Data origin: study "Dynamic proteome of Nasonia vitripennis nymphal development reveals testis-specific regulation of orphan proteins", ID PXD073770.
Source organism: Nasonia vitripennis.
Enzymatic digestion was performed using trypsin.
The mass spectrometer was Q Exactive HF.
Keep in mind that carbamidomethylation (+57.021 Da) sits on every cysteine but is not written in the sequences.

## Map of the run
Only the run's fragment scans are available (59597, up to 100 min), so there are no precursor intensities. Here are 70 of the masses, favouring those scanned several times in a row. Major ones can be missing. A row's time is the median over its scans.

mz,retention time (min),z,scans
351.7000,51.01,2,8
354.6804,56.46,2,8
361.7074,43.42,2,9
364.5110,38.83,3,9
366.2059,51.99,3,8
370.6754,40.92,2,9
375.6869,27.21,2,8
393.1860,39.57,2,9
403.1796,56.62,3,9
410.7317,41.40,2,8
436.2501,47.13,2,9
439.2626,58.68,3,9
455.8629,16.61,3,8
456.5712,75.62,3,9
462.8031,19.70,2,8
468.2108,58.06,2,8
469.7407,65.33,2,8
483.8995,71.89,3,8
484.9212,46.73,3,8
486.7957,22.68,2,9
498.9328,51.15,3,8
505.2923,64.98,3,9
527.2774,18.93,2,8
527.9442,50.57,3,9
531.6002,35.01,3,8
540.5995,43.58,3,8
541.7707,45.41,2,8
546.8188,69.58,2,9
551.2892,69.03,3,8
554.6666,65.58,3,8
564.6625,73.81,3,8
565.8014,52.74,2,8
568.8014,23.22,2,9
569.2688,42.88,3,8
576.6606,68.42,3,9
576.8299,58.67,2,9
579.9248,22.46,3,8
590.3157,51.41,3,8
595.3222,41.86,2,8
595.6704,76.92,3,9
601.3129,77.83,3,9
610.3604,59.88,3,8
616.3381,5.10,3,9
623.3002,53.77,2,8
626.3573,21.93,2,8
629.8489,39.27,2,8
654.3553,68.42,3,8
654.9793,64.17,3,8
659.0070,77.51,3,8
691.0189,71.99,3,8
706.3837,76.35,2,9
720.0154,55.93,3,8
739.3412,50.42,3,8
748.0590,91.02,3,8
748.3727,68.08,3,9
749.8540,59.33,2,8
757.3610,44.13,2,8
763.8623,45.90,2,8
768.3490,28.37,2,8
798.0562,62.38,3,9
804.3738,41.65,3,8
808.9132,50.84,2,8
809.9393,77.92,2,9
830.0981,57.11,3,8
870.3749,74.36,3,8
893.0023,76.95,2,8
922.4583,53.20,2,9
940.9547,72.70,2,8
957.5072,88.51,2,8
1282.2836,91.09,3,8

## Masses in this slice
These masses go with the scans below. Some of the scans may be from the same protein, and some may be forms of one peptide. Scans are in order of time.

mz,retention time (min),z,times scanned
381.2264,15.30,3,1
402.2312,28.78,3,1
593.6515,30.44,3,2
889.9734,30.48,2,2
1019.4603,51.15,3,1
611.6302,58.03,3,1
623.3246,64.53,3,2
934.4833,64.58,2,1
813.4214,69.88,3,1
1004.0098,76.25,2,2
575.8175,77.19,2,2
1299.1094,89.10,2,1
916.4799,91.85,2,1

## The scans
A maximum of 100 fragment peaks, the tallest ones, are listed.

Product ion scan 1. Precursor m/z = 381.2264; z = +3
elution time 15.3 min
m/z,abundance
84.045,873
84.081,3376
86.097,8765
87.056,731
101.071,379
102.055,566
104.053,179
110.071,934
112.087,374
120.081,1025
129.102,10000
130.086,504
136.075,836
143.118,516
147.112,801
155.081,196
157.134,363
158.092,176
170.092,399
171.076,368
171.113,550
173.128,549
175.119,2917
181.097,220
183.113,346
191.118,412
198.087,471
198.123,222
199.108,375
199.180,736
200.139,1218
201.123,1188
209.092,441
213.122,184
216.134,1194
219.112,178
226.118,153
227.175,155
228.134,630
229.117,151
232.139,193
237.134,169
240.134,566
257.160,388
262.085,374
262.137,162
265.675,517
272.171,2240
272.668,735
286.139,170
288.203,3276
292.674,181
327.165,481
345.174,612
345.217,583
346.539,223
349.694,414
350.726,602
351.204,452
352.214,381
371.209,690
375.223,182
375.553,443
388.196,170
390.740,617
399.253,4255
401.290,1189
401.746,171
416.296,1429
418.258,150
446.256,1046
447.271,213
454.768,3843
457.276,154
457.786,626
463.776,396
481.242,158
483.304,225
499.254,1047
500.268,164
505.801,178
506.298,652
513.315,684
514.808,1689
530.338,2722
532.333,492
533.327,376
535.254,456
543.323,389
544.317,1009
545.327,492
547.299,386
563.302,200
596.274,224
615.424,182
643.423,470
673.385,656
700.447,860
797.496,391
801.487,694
Annotation:
175.119  y1
288.203  y2
416.296  y3
530.338  y4
265.675  y4^2
643.423  y5
700.447  y6
350.726  y6^2
797.496  y7
399.253  y7^2
463.776  y8^2
352.214  y9^3
216.134  b2
345.174  b3
499.254  b5
158.092  y1-NH3
200.139  y3-NH3^2
513.315  y4-NH3
257.160  y4-NH3^2
390.740  y7-NH3^2
454.768  y8-H2O^2
198.123  b2-H2O
199.108  b2-NH3
327.165  b3-H2O
481.242  b5-H2O
375.223  parent-H2O^3
375.553  parent-NH3^3
143.118  GL-CO internal
155.081  PG internal
171.113  GL internal
228.134  LN internal
84.045  immonium E-H2O
84.081  immonium K-NH3
86.097  immonium L/I
87.056  immonium N
102.055  immonium E
112.087  immonium R-NH3
First choice: SKEPGLNKLR (very strong, 99%)

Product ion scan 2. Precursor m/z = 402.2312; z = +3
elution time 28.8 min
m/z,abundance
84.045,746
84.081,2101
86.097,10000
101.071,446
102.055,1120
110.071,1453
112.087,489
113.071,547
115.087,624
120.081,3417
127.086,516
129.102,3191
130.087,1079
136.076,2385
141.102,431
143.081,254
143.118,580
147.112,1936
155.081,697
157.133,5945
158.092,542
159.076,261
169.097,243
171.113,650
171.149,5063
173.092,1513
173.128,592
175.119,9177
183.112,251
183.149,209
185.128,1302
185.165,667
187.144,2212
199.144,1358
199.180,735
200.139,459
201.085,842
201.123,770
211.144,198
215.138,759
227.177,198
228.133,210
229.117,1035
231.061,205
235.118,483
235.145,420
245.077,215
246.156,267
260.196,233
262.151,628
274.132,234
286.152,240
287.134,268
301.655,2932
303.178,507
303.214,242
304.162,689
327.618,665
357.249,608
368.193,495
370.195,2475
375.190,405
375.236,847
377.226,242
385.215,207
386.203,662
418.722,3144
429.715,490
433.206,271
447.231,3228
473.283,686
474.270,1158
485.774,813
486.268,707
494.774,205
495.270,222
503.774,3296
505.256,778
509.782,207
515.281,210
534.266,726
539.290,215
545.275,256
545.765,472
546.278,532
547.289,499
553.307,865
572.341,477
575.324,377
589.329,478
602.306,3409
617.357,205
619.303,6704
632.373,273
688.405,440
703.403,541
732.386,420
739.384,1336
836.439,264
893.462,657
Annotation:
175.119  y1
246.156  y2
473.283  y4
739.384  y6
370.195  y6^2
836.439  y7
418.722  y7^2
893.462  y8
447.231  y8^2
503.774  y9^2
553.307  y10^2
199.144  b2
158.092  y1-NH3
494.774  y9-H2O^2
171.149  a2
84.045  immonium E-H2O
86.097  immonium L/I
102.055  immonium E
110.071  immonium H
112.087  immonium R-NH3
First choice: VVLGPHENIAR (very strong, 99%)

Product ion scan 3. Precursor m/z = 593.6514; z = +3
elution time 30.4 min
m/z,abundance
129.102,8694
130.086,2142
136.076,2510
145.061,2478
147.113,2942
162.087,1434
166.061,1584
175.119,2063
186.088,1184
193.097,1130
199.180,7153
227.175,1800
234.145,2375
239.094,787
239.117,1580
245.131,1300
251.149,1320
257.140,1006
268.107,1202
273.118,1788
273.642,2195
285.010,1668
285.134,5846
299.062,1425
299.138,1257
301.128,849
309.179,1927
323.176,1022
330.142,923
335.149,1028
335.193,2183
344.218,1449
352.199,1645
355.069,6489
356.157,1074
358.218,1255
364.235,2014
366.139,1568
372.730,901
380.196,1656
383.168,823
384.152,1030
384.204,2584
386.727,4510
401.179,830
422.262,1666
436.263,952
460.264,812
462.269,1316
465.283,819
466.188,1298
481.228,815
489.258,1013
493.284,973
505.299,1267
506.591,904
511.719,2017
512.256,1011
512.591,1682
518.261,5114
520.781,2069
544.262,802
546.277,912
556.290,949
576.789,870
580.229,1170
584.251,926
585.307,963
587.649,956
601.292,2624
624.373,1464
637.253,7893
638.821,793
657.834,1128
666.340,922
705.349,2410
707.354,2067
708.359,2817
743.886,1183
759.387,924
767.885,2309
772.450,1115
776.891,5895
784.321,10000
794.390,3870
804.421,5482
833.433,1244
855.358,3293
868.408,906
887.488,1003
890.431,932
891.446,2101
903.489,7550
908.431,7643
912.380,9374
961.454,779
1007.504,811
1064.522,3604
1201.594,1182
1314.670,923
Annotation:
147.113  y1
234.145  y2
335.193  y3
505.299  y5
707.354  y7
794.390  y8
908.431  y9
1007.504  y10
1064.522  y11
1201.594  y12
601.292  y12^2
1314.670  y13
657.834  y13^2
708.359  y14^2
776.891  y15^2
518.261  y15^3
833.433  y16^2
227.175  b2
364.235  b3
465.283  b4
358.218  b6^2
772.450  b7
386.727  b7^2
436.263  b8^2
493.284  b9^2
666.340  b13^2
129.102  y1-H2O
130.086  y1-NH3
890.431  y9-H2O
767.885  y15-H2O^2
585.307  b11-H2O^2
199.180  a2
587.649  parent-H2O^3
352.199  LHT internal
489.258  HTLH internal
First choice: LLHTLHGVNSDSGLTSK (very strong, 99%)
Probably mixed in: FHVVNEVTSR, 2+, precursor 594.31. Ions: y1 175.119, b2 285.134, b3 384.204, y4 462.269, y6 705.349, y7 804.421, y8 903.489

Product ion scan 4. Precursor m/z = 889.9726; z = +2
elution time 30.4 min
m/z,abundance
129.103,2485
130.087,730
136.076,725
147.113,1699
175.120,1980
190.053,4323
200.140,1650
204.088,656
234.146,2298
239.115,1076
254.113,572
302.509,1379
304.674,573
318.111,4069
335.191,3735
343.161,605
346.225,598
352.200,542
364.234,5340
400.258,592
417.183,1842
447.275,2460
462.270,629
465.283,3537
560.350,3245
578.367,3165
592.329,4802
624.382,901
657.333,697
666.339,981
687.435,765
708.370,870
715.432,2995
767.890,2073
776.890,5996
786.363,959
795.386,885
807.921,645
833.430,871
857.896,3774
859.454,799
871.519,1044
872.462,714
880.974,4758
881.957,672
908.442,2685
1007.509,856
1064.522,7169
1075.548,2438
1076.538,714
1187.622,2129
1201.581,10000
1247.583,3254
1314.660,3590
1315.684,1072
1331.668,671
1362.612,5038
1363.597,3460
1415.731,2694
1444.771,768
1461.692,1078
Same neutral mass as scan 3, at another charge and at about the same time. Shared peaks include that scan's y9, y10, y11, y12, y13, y14^2, y15^2 and y16^2.
Annotation:
147.113  y1
234.146  y2
335.191  y3
592.329  y6
908.442  y9
1007.509  y10
1064.522  y11
1201.581  y12
1314.660  y13
1415.731  y14
708.370  y14^2
776.890  y15^2
833.430  y16^2
364.234  b3
465.283  b4
578.367  b5
715.432  b6
871.519  b8
1187.622  b11
1331.668  b13
666.339  b13^2
1444.771  b14
129.103  y1-H2O
130.087  y1-NH3
767.890  y15-H2O^2
346.225  b3-H2O
447.275  b4-H2O
560.350  b5-H2O
657.333  b13-H2O^2
807.921  b16-H2O^2
687.435  a6
880.974  parent-H2O^2
239.115  HT internal
352.200  LHT internal
First choice: LLHTLHGVNSDSGLTSK (very strong, 99%)

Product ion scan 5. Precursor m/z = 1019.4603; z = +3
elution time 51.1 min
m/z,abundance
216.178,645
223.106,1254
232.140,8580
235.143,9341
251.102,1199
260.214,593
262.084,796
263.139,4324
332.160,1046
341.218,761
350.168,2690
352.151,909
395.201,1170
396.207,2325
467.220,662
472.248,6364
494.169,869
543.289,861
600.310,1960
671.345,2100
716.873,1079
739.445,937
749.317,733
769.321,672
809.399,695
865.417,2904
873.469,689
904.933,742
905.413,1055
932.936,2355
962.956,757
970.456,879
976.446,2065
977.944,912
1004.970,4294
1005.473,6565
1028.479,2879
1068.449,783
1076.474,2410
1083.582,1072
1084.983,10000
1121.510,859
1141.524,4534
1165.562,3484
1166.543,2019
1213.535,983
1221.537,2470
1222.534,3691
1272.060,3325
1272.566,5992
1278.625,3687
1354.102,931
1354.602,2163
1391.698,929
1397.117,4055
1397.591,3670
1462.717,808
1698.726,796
Annotation:
472.248  y4
543.289  y5
600.310  y6
671.345  y7
865.417  y9
1028.479  y10
1165.562  y11
1278.625  y12
1391.698  y13
1462.717  y14
932.936  y18^2
976.446  y19^2
1004.970  y20^2
1084.983  y21^2
1141.524  y22^2
1221.537  y23^2
1272.060  y24^2
1397.117  y26^2
263.139  b2
350.168  b3
1076.474  y21-NH3^2
332.160  b3-H2O
235.143  a2
223.106  SY-CO internal
251.102  SY internal
262.084  TC internal
352.151  SYT internal
1005.473  y20^2 M+1
1272.566  y24^2 M+1
First choice: YVSYTCICGSGCNAAILHYGHAGAPNNK via the M+1 peak (very strong, 99%)

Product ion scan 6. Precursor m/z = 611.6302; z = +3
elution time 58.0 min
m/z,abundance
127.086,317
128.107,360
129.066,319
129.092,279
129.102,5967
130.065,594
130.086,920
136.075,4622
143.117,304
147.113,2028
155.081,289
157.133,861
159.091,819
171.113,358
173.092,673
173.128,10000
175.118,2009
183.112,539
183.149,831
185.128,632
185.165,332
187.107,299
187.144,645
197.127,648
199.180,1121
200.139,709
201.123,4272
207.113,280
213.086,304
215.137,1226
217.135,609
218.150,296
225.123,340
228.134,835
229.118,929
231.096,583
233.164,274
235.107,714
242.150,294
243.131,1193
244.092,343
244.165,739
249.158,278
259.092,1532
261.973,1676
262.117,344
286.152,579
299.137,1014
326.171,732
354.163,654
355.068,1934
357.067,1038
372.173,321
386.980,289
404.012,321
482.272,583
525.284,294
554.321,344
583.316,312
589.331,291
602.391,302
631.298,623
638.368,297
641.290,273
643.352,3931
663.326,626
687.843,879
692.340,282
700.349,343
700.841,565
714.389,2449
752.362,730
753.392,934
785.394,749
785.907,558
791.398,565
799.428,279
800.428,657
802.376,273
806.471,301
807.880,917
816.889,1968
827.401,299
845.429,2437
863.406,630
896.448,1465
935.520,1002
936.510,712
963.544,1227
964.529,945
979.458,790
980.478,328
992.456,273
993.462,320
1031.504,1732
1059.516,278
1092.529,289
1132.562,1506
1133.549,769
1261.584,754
Annotation:
147.113  y1
643.352  y5
714.389  y6
845.429  y7
1031.504  y8
1132.562  y9
1261.584  y10
631.298  y10^2
687.843  y11^2
752.362  y12^2
816.889  y13^2
201.123  b2
802.376  b7
129.102  y1-H2O
130.086  y1-NH3
807.880  y13-H2O^2
183.112  b2-H2O
173.128  a2
354.163  EEI-H2O internal
372.173  EEI internal
159.091  immonium W
First choice: TVEEIETWMAPNREK (strong, 90%)

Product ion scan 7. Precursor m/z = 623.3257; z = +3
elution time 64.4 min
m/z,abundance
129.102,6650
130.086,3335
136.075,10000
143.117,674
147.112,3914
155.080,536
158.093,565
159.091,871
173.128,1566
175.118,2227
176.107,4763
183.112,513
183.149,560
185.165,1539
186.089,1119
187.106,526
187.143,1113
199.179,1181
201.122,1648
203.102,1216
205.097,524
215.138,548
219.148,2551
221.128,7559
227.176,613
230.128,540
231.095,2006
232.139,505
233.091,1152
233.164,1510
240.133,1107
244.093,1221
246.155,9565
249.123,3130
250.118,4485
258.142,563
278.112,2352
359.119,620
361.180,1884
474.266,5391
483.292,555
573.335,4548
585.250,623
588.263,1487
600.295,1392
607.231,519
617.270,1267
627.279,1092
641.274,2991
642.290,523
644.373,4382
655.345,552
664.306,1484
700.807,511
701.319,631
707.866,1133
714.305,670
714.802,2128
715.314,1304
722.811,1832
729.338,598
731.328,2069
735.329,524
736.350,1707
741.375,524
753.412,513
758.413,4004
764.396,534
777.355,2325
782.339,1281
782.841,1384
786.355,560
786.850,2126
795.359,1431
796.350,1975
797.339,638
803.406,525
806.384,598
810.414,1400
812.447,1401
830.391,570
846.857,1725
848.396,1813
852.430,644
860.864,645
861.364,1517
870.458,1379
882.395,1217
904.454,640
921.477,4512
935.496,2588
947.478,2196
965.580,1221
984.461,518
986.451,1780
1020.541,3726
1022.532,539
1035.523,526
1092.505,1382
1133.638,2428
Annotation:
175.118  y1
246.155  y2
361.180  y3
474.266  y4
573.335  y5
644.373  y6
758.413  y7
921.477  y8
1020.541  y9
1133.638  y10
810.414  y14^2
249.123  b2
607.231  b5
735.329  b6
947.478  b8
158.093  y1-NH3
904.454  y8-NH3
852.430  y15-NH3^2
830.391  b7-H2O
221.128  a2
359.119  DDQ internal
136.075  immonium Y
First choice: FTDDQKIVYNAVLDAR (very strong, 99%)

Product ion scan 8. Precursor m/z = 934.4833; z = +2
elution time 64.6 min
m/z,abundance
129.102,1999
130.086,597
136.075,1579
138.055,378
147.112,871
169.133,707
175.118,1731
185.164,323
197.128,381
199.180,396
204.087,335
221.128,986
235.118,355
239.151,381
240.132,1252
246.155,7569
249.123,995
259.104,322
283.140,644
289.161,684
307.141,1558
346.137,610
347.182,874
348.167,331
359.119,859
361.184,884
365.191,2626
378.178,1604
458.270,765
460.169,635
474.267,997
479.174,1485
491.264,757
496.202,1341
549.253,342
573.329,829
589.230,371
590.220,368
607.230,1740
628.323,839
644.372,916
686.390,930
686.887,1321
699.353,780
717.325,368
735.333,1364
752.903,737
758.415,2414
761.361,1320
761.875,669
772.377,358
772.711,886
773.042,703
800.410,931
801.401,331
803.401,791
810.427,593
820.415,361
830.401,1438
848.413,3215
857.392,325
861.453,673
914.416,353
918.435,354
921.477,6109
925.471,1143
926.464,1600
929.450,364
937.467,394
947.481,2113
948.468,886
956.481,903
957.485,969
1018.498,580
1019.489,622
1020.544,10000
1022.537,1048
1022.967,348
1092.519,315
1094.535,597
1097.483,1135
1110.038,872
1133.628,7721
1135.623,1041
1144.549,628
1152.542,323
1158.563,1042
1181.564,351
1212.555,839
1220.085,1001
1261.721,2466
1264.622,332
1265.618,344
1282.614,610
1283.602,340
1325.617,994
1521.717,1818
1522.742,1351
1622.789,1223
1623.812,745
Same neutral mass as scan 7, in a different charge state and at about the same time. The peaks in common include that scan's y4, y5, y6, y7, y8, y9, y10 and y14^2.
Annotation:
175.118  y1
246.155  y2
361.184  y3
474.267  y4
573.329  y5
644.372  y6
758.415  y7
921.477  y8
1020.544  y9
1133.628  y10
1261.721  y11
752.903  y13^2
810.427  y14^2
249.123  b2
479.174  b4
607.230  b5
735.333  b6
848.413  b7
947.481  b8
1622.789  b14
686.390  y12-H2O^2
686.887  y12-NH3^2
346.137  b3-H2O
589.230  b5-H2O
717.325  b6-H2O
830.401  b7-H2O
803.401  b14-NH3^2
221.128  a2
820.415  a7
925.471  parent-H2O^2
359.119  DDQ internal
460.169  TDDQ internal
136.075  immonium Y
First choice: FTDDQKIVYNAVLDAR (very strong, 99%)

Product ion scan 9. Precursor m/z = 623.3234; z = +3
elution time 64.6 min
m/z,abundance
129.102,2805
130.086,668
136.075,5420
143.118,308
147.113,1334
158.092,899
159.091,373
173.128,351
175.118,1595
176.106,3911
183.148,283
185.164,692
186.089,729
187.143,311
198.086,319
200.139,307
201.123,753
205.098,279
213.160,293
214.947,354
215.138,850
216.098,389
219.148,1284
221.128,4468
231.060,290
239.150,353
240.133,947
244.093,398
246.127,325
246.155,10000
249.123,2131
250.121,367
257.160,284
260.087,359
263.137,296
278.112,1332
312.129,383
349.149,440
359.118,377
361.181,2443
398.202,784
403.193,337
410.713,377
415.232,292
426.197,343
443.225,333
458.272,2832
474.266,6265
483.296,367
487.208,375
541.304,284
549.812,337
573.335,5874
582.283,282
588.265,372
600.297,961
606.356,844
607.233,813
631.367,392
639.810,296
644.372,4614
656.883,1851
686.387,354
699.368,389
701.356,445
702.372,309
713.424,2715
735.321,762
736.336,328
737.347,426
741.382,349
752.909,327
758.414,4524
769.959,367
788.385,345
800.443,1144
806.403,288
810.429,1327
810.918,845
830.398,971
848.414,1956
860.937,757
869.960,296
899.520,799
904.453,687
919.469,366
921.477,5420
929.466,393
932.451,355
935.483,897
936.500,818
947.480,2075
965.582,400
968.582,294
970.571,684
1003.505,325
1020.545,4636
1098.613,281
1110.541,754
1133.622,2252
Same neutral mass as scan 8, at another charge and at about the same time. The peaks in common include scan 8's y5, y6, y7, y8, y9, y10, y13^2 and y14^2.
Annotation:
175.118  y1
246.155  y2
361.181  y3
474.266  y4
573.335  y5
644.372  y6
758.414  y7
921.477  y8
1020.545  y9
1133.622  y10
631.367  y11^2
752.909  y13^2
810.429  y14^2
860.937  y15^2
249.123  b2
607.233  b5
735.321  b6
848.414  b7
947.480  b8
1110.541  b9
158.092  y1-NH3
741.382  y7-NH3
904.453  y8-NH3
686.387  y12-H2O^2
830.398  b7-H2O
929.466  b8-H2O
221.128  a2
185.164  IV-CO internal
213.160  IV internal
231.060  DD internal
244.093  DQ internal
257.160  QK internal
263.137  VY internal
278.112  YN internal
349.149  YNA internal
359.118  DDQ internal
136.075  immonium Y
First choice: FTDDQKIVYNAVLDAR (very strong, 99%)
Probably mixed in: GGTNIITLQAVVKDPVSR, 3+, precursor 623.36. Ions: b3 216.098, b5 443.225, y4 458.272, y9 970.571

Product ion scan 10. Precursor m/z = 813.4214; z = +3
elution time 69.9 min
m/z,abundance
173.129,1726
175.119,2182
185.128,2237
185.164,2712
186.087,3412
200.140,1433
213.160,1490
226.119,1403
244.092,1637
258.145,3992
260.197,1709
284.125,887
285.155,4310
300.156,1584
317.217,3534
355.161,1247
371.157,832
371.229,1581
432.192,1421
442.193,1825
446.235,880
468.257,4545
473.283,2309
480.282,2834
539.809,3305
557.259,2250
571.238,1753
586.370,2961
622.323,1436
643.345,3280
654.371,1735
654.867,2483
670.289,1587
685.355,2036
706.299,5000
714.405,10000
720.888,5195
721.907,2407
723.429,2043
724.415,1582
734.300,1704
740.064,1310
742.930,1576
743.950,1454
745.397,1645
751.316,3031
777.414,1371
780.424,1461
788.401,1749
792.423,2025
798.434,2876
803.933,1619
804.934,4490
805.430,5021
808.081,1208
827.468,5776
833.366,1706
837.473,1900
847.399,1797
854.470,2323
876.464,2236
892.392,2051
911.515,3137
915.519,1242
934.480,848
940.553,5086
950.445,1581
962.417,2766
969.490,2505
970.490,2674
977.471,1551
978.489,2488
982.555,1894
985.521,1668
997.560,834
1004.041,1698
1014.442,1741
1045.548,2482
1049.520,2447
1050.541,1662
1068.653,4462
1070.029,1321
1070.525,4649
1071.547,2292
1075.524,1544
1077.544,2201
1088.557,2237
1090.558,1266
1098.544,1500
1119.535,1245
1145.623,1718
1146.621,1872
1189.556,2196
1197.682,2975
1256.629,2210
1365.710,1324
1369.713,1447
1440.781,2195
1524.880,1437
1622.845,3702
Annotation:
175.119  y1
473.283  y4
586.370  y5
723.429  y6
854.470  y7
969.490  y8
1070.525  y9
1256.629  y10
1369.713  y11
685.355  y11^2
1622.845  y14
1004.041  y18^2
1077.544  y19^2
186.087  b2
285.155  b3
432.192  b4
970.490  b10
1045.548  y19-CH4SO^2
670.289  b7-H2O
First choice: NAVM(ox)NAAKPGVLWTDMHLLANR (very strong, 99%)
Probably mixed in: SAVLISGKPNCFIAGADISM(ox)LQK, 3+, precursor 812.76. Ions: b3 258.145, b4 371.229, y5 622.323, y9 978.489

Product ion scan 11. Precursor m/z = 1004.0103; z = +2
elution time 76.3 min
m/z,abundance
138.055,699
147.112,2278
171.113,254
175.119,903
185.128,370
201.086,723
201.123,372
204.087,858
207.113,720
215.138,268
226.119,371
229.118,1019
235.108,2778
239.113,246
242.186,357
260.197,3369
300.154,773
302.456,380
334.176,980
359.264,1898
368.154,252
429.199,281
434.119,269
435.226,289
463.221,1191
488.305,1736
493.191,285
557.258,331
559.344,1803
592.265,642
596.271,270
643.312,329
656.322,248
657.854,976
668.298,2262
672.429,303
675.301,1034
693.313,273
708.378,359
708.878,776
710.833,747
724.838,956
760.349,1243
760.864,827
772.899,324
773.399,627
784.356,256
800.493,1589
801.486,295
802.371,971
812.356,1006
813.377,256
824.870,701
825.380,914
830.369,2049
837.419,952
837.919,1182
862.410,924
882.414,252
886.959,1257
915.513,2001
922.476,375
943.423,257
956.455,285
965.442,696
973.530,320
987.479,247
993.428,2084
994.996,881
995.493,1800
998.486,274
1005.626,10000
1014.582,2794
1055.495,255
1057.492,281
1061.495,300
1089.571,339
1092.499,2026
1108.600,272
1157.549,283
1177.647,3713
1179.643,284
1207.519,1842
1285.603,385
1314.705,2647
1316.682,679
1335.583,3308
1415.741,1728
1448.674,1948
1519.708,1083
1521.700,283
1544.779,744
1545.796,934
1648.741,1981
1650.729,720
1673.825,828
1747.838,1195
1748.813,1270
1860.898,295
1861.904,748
Annotation:
147.112  y1
260.197  y2
359.264  y3
488.305  y4
559.344  y5
672.429  y6
800.493  y7
915.513  y8
1014.582  y9
1177.647  y10
1314.705  y11
657.854  y11^2
1415.741  y12
708.378  y12^2
1544.779  y13
772.899  y13^2
1673.825  y14
837.419  y14^2
886.959  y15^2
922.476  y16^2
235.108  b2
334.176  b3
463.221  b4
592.265  b5
693.313  b6
830.369  b7
993.428  b8
1092.499  b9
1207.519  b10
1335.583  b11
668.298  b11^2
1448.674  b12
724.838  b12^2
1519.708  b13
760.349  b13^2
1648.741  b14
824.870  b14^2
1747.838  b15
1860.898  b16
242.186  y2-H2O
675.301  b6-H2O
812.356  b7-H2O
207.113  a2
435.226  a4
802.371  a7
965.442  a8
994.996  parent-H2O^2
995.493  parent-NH3^2
171.113  AV internal
185.128  IA internal
201.086  AE internal
201.123  VE-CO internal
229.118  VE internal
239.113  TH internal
300.154  AVE internal
368.154  ETH internal
429.199  AVEE internal
837.919  y14^2 M+1
1545.796  y13 M+1
First choice: YAVEETHYVDQIAEVLK (very strong, 99%)

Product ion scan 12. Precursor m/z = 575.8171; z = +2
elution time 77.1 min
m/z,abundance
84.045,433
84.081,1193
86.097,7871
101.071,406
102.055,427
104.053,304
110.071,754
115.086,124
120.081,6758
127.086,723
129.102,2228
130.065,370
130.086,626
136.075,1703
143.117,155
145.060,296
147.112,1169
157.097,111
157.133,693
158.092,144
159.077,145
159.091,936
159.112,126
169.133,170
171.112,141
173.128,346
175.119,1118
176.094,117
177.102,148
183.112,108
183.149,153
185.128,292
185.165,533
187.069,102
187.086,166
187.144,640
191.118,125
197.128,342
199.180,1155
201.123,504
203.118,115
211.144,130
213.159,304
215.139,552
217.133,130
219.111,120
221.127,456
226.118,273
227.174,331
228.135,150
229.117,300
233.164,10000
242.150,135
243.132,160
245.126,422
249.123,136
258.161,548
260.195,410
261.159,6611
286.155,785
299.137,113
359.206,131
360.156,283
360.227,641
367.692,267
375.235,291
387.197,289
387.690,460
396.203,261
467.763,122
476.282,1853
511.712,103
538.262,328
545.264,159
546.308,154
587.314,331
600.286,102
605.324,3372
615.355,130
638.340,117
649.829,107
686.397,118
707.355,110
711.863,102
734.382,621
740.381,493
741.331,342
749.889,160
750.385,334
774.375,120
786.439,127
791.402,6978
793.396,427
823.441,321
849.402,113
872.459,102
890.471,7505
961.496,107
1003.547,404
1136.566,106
Annotation:
175.119  y1
375.235  y3
476.282  y4
605.324  y5
791.402  y6
396.203  y6^2
890.471  y7
1003.547  y8
261.159  b2
360.227  b3
546.308  b4
158.092  y1-NH3
245.126  y2-NH3
587.314  y5-H2O
774.375  y6-NH3
387.197  y6-H2O^2
387.690  y6-NH3^2
872.459  y7-H2O
233.164  a2
173.128  LS-CO internal
183.112  LS-H2O internal
185.165  IV-CO internal
187.144  TL-CO internal
197.128  TL-H2O internal
201.123  LS internal
213.159  IV internal
215.139  TL internal
258.161  VW-CO internal
286.155  VW internal
84.045  immonium E-H2O
86.097  immonium L/I
102.055  immonium E
120.081  immonium F
159.091  immonium W
First choice: FIVWETLSR (very strong, 99%)

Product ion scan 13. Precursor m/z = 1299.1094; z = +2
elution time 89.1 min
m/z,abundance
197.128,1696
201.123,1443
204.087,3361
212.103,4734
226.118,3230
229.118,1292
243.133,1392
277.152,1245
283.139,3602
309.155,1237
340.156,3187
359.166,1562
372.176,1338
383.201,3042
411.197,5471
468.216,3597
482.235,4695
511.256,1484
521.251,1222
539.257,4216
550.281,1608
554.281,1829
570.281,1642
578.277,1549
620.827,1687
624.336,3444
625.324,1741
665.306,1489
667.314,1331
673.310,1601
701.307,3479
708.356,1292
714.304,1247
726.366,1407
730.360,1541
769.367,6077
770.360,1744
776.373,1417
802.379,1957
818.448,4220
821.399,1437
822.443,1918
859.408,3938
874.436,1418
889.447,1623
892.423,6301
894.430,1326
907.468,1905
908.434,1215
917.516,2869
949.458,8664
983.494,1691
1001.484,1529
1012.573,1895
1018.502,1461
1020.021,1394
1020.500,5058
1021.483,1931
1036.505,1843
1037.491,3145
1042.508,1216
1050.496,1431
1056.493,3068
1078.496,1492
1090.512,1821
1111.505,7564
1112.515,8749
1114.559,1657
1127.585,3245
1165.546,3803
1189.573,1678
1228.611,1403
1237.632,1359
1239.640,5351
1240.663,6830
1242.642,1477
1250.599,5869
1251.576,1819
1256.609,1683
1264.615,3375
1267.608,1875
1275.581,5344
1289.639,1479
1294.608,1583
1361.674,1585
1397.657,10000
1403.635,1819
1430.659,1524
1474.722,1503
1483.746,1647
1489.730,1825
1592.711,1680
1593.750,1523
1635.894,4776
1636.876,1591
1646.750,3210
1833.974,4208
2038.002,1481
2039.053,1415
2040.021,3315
Annotation: no ion series assigned
First choice: unassigned

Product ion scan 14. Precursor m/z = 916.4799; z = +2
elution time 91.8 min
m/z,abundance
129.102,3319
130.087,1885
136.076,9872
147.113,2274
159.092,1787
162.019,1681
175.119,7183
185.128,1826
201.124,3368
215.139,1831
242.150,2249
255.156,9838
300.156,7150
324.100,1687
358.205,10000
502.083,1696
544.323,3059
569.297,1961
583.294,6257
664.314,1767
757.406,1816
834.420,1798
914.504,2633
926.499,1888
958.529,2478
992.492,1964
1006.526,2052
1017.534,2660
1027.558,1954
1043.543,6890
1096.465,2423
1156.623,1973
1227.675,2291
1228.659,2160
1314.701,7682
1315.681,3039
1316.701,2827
Annotation: no ion series assigned
First choice: unassigned
A peptide near this m/z would explain some peaks: YCVQLSQIQAQISALEEQLQQIR, 3+, precursor 916.15. Ions: y1 175.119, b2 324.100, y4 544.323, b5 664.314, y7 914.504, b8 992.492, y8 1043.543, y10 1227.675, y11 1314.701

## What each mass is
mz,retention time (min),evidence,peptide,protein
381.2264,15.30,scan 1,SKEPGLNKLR,Xaa-Pro dipeptidase (A0A7M7QEH8)
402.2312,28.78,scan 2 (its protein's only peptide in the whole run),VVLGPHENIAR,Ras association domain-containing protein 2 (A0A7M7LLX5) (rests on one peptide)
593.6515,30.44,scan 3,LLHTLHGVNSDSGLTSK,Xaa-Pro dipeptidase (A0A7M7QEH8)
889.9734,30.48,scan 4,LLHTLHGVNSDSGLTSK,Xaa-Pro dipeptidase (A0A7M7QEH8)
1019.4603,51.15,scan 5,YVSYTCICGSGCNAAILHYGHAGAPNNK via the M+1 peak,Xaa-Pro dipeptidase (A0A7M7QEH8)
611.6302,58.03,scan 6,TVEEIETWMAPNREK,Xaa-Pro dipeptidase (A0A7M7QEH8)
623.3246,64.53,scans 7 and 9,FTDDQKIVYNAVLDAR,Xaa-Pro dipeptidase (A0A7M7QEH8)
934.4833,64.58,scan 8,FTDDQKIVYNAVLDAR,Xaa-Pro dipeptidase (A0A7M7QEH8)
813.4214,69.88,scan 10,NAVM(ox)NAAKPGVLWTDMHLLANR,Xaa-Pro dipeptidase (A0A7M7QEH8)
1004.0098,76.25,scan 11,YAVEETHYVDQIAEVLK,Xaa-Pro dipeptidase (A0A7M7QEH8)
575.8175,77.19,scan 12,FIVWETLSR,Xaa-Pro dipeptidase (A0A7M7QEH8)
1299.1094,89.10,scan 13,unassigned,-
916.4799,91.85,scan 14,unassigned,-

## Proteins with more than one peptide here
- Scans 1, 3, 4, 5, 6, 7, 8, 9, 10, 11 and 12: 8 peptides of Xaa-Pro dipeptidase (A0A7M7QEH8). These scans cover residues 184-200, 206-222, 301-328, 361-398, 453-462, 498-506 and 535-549 of its 559 residues.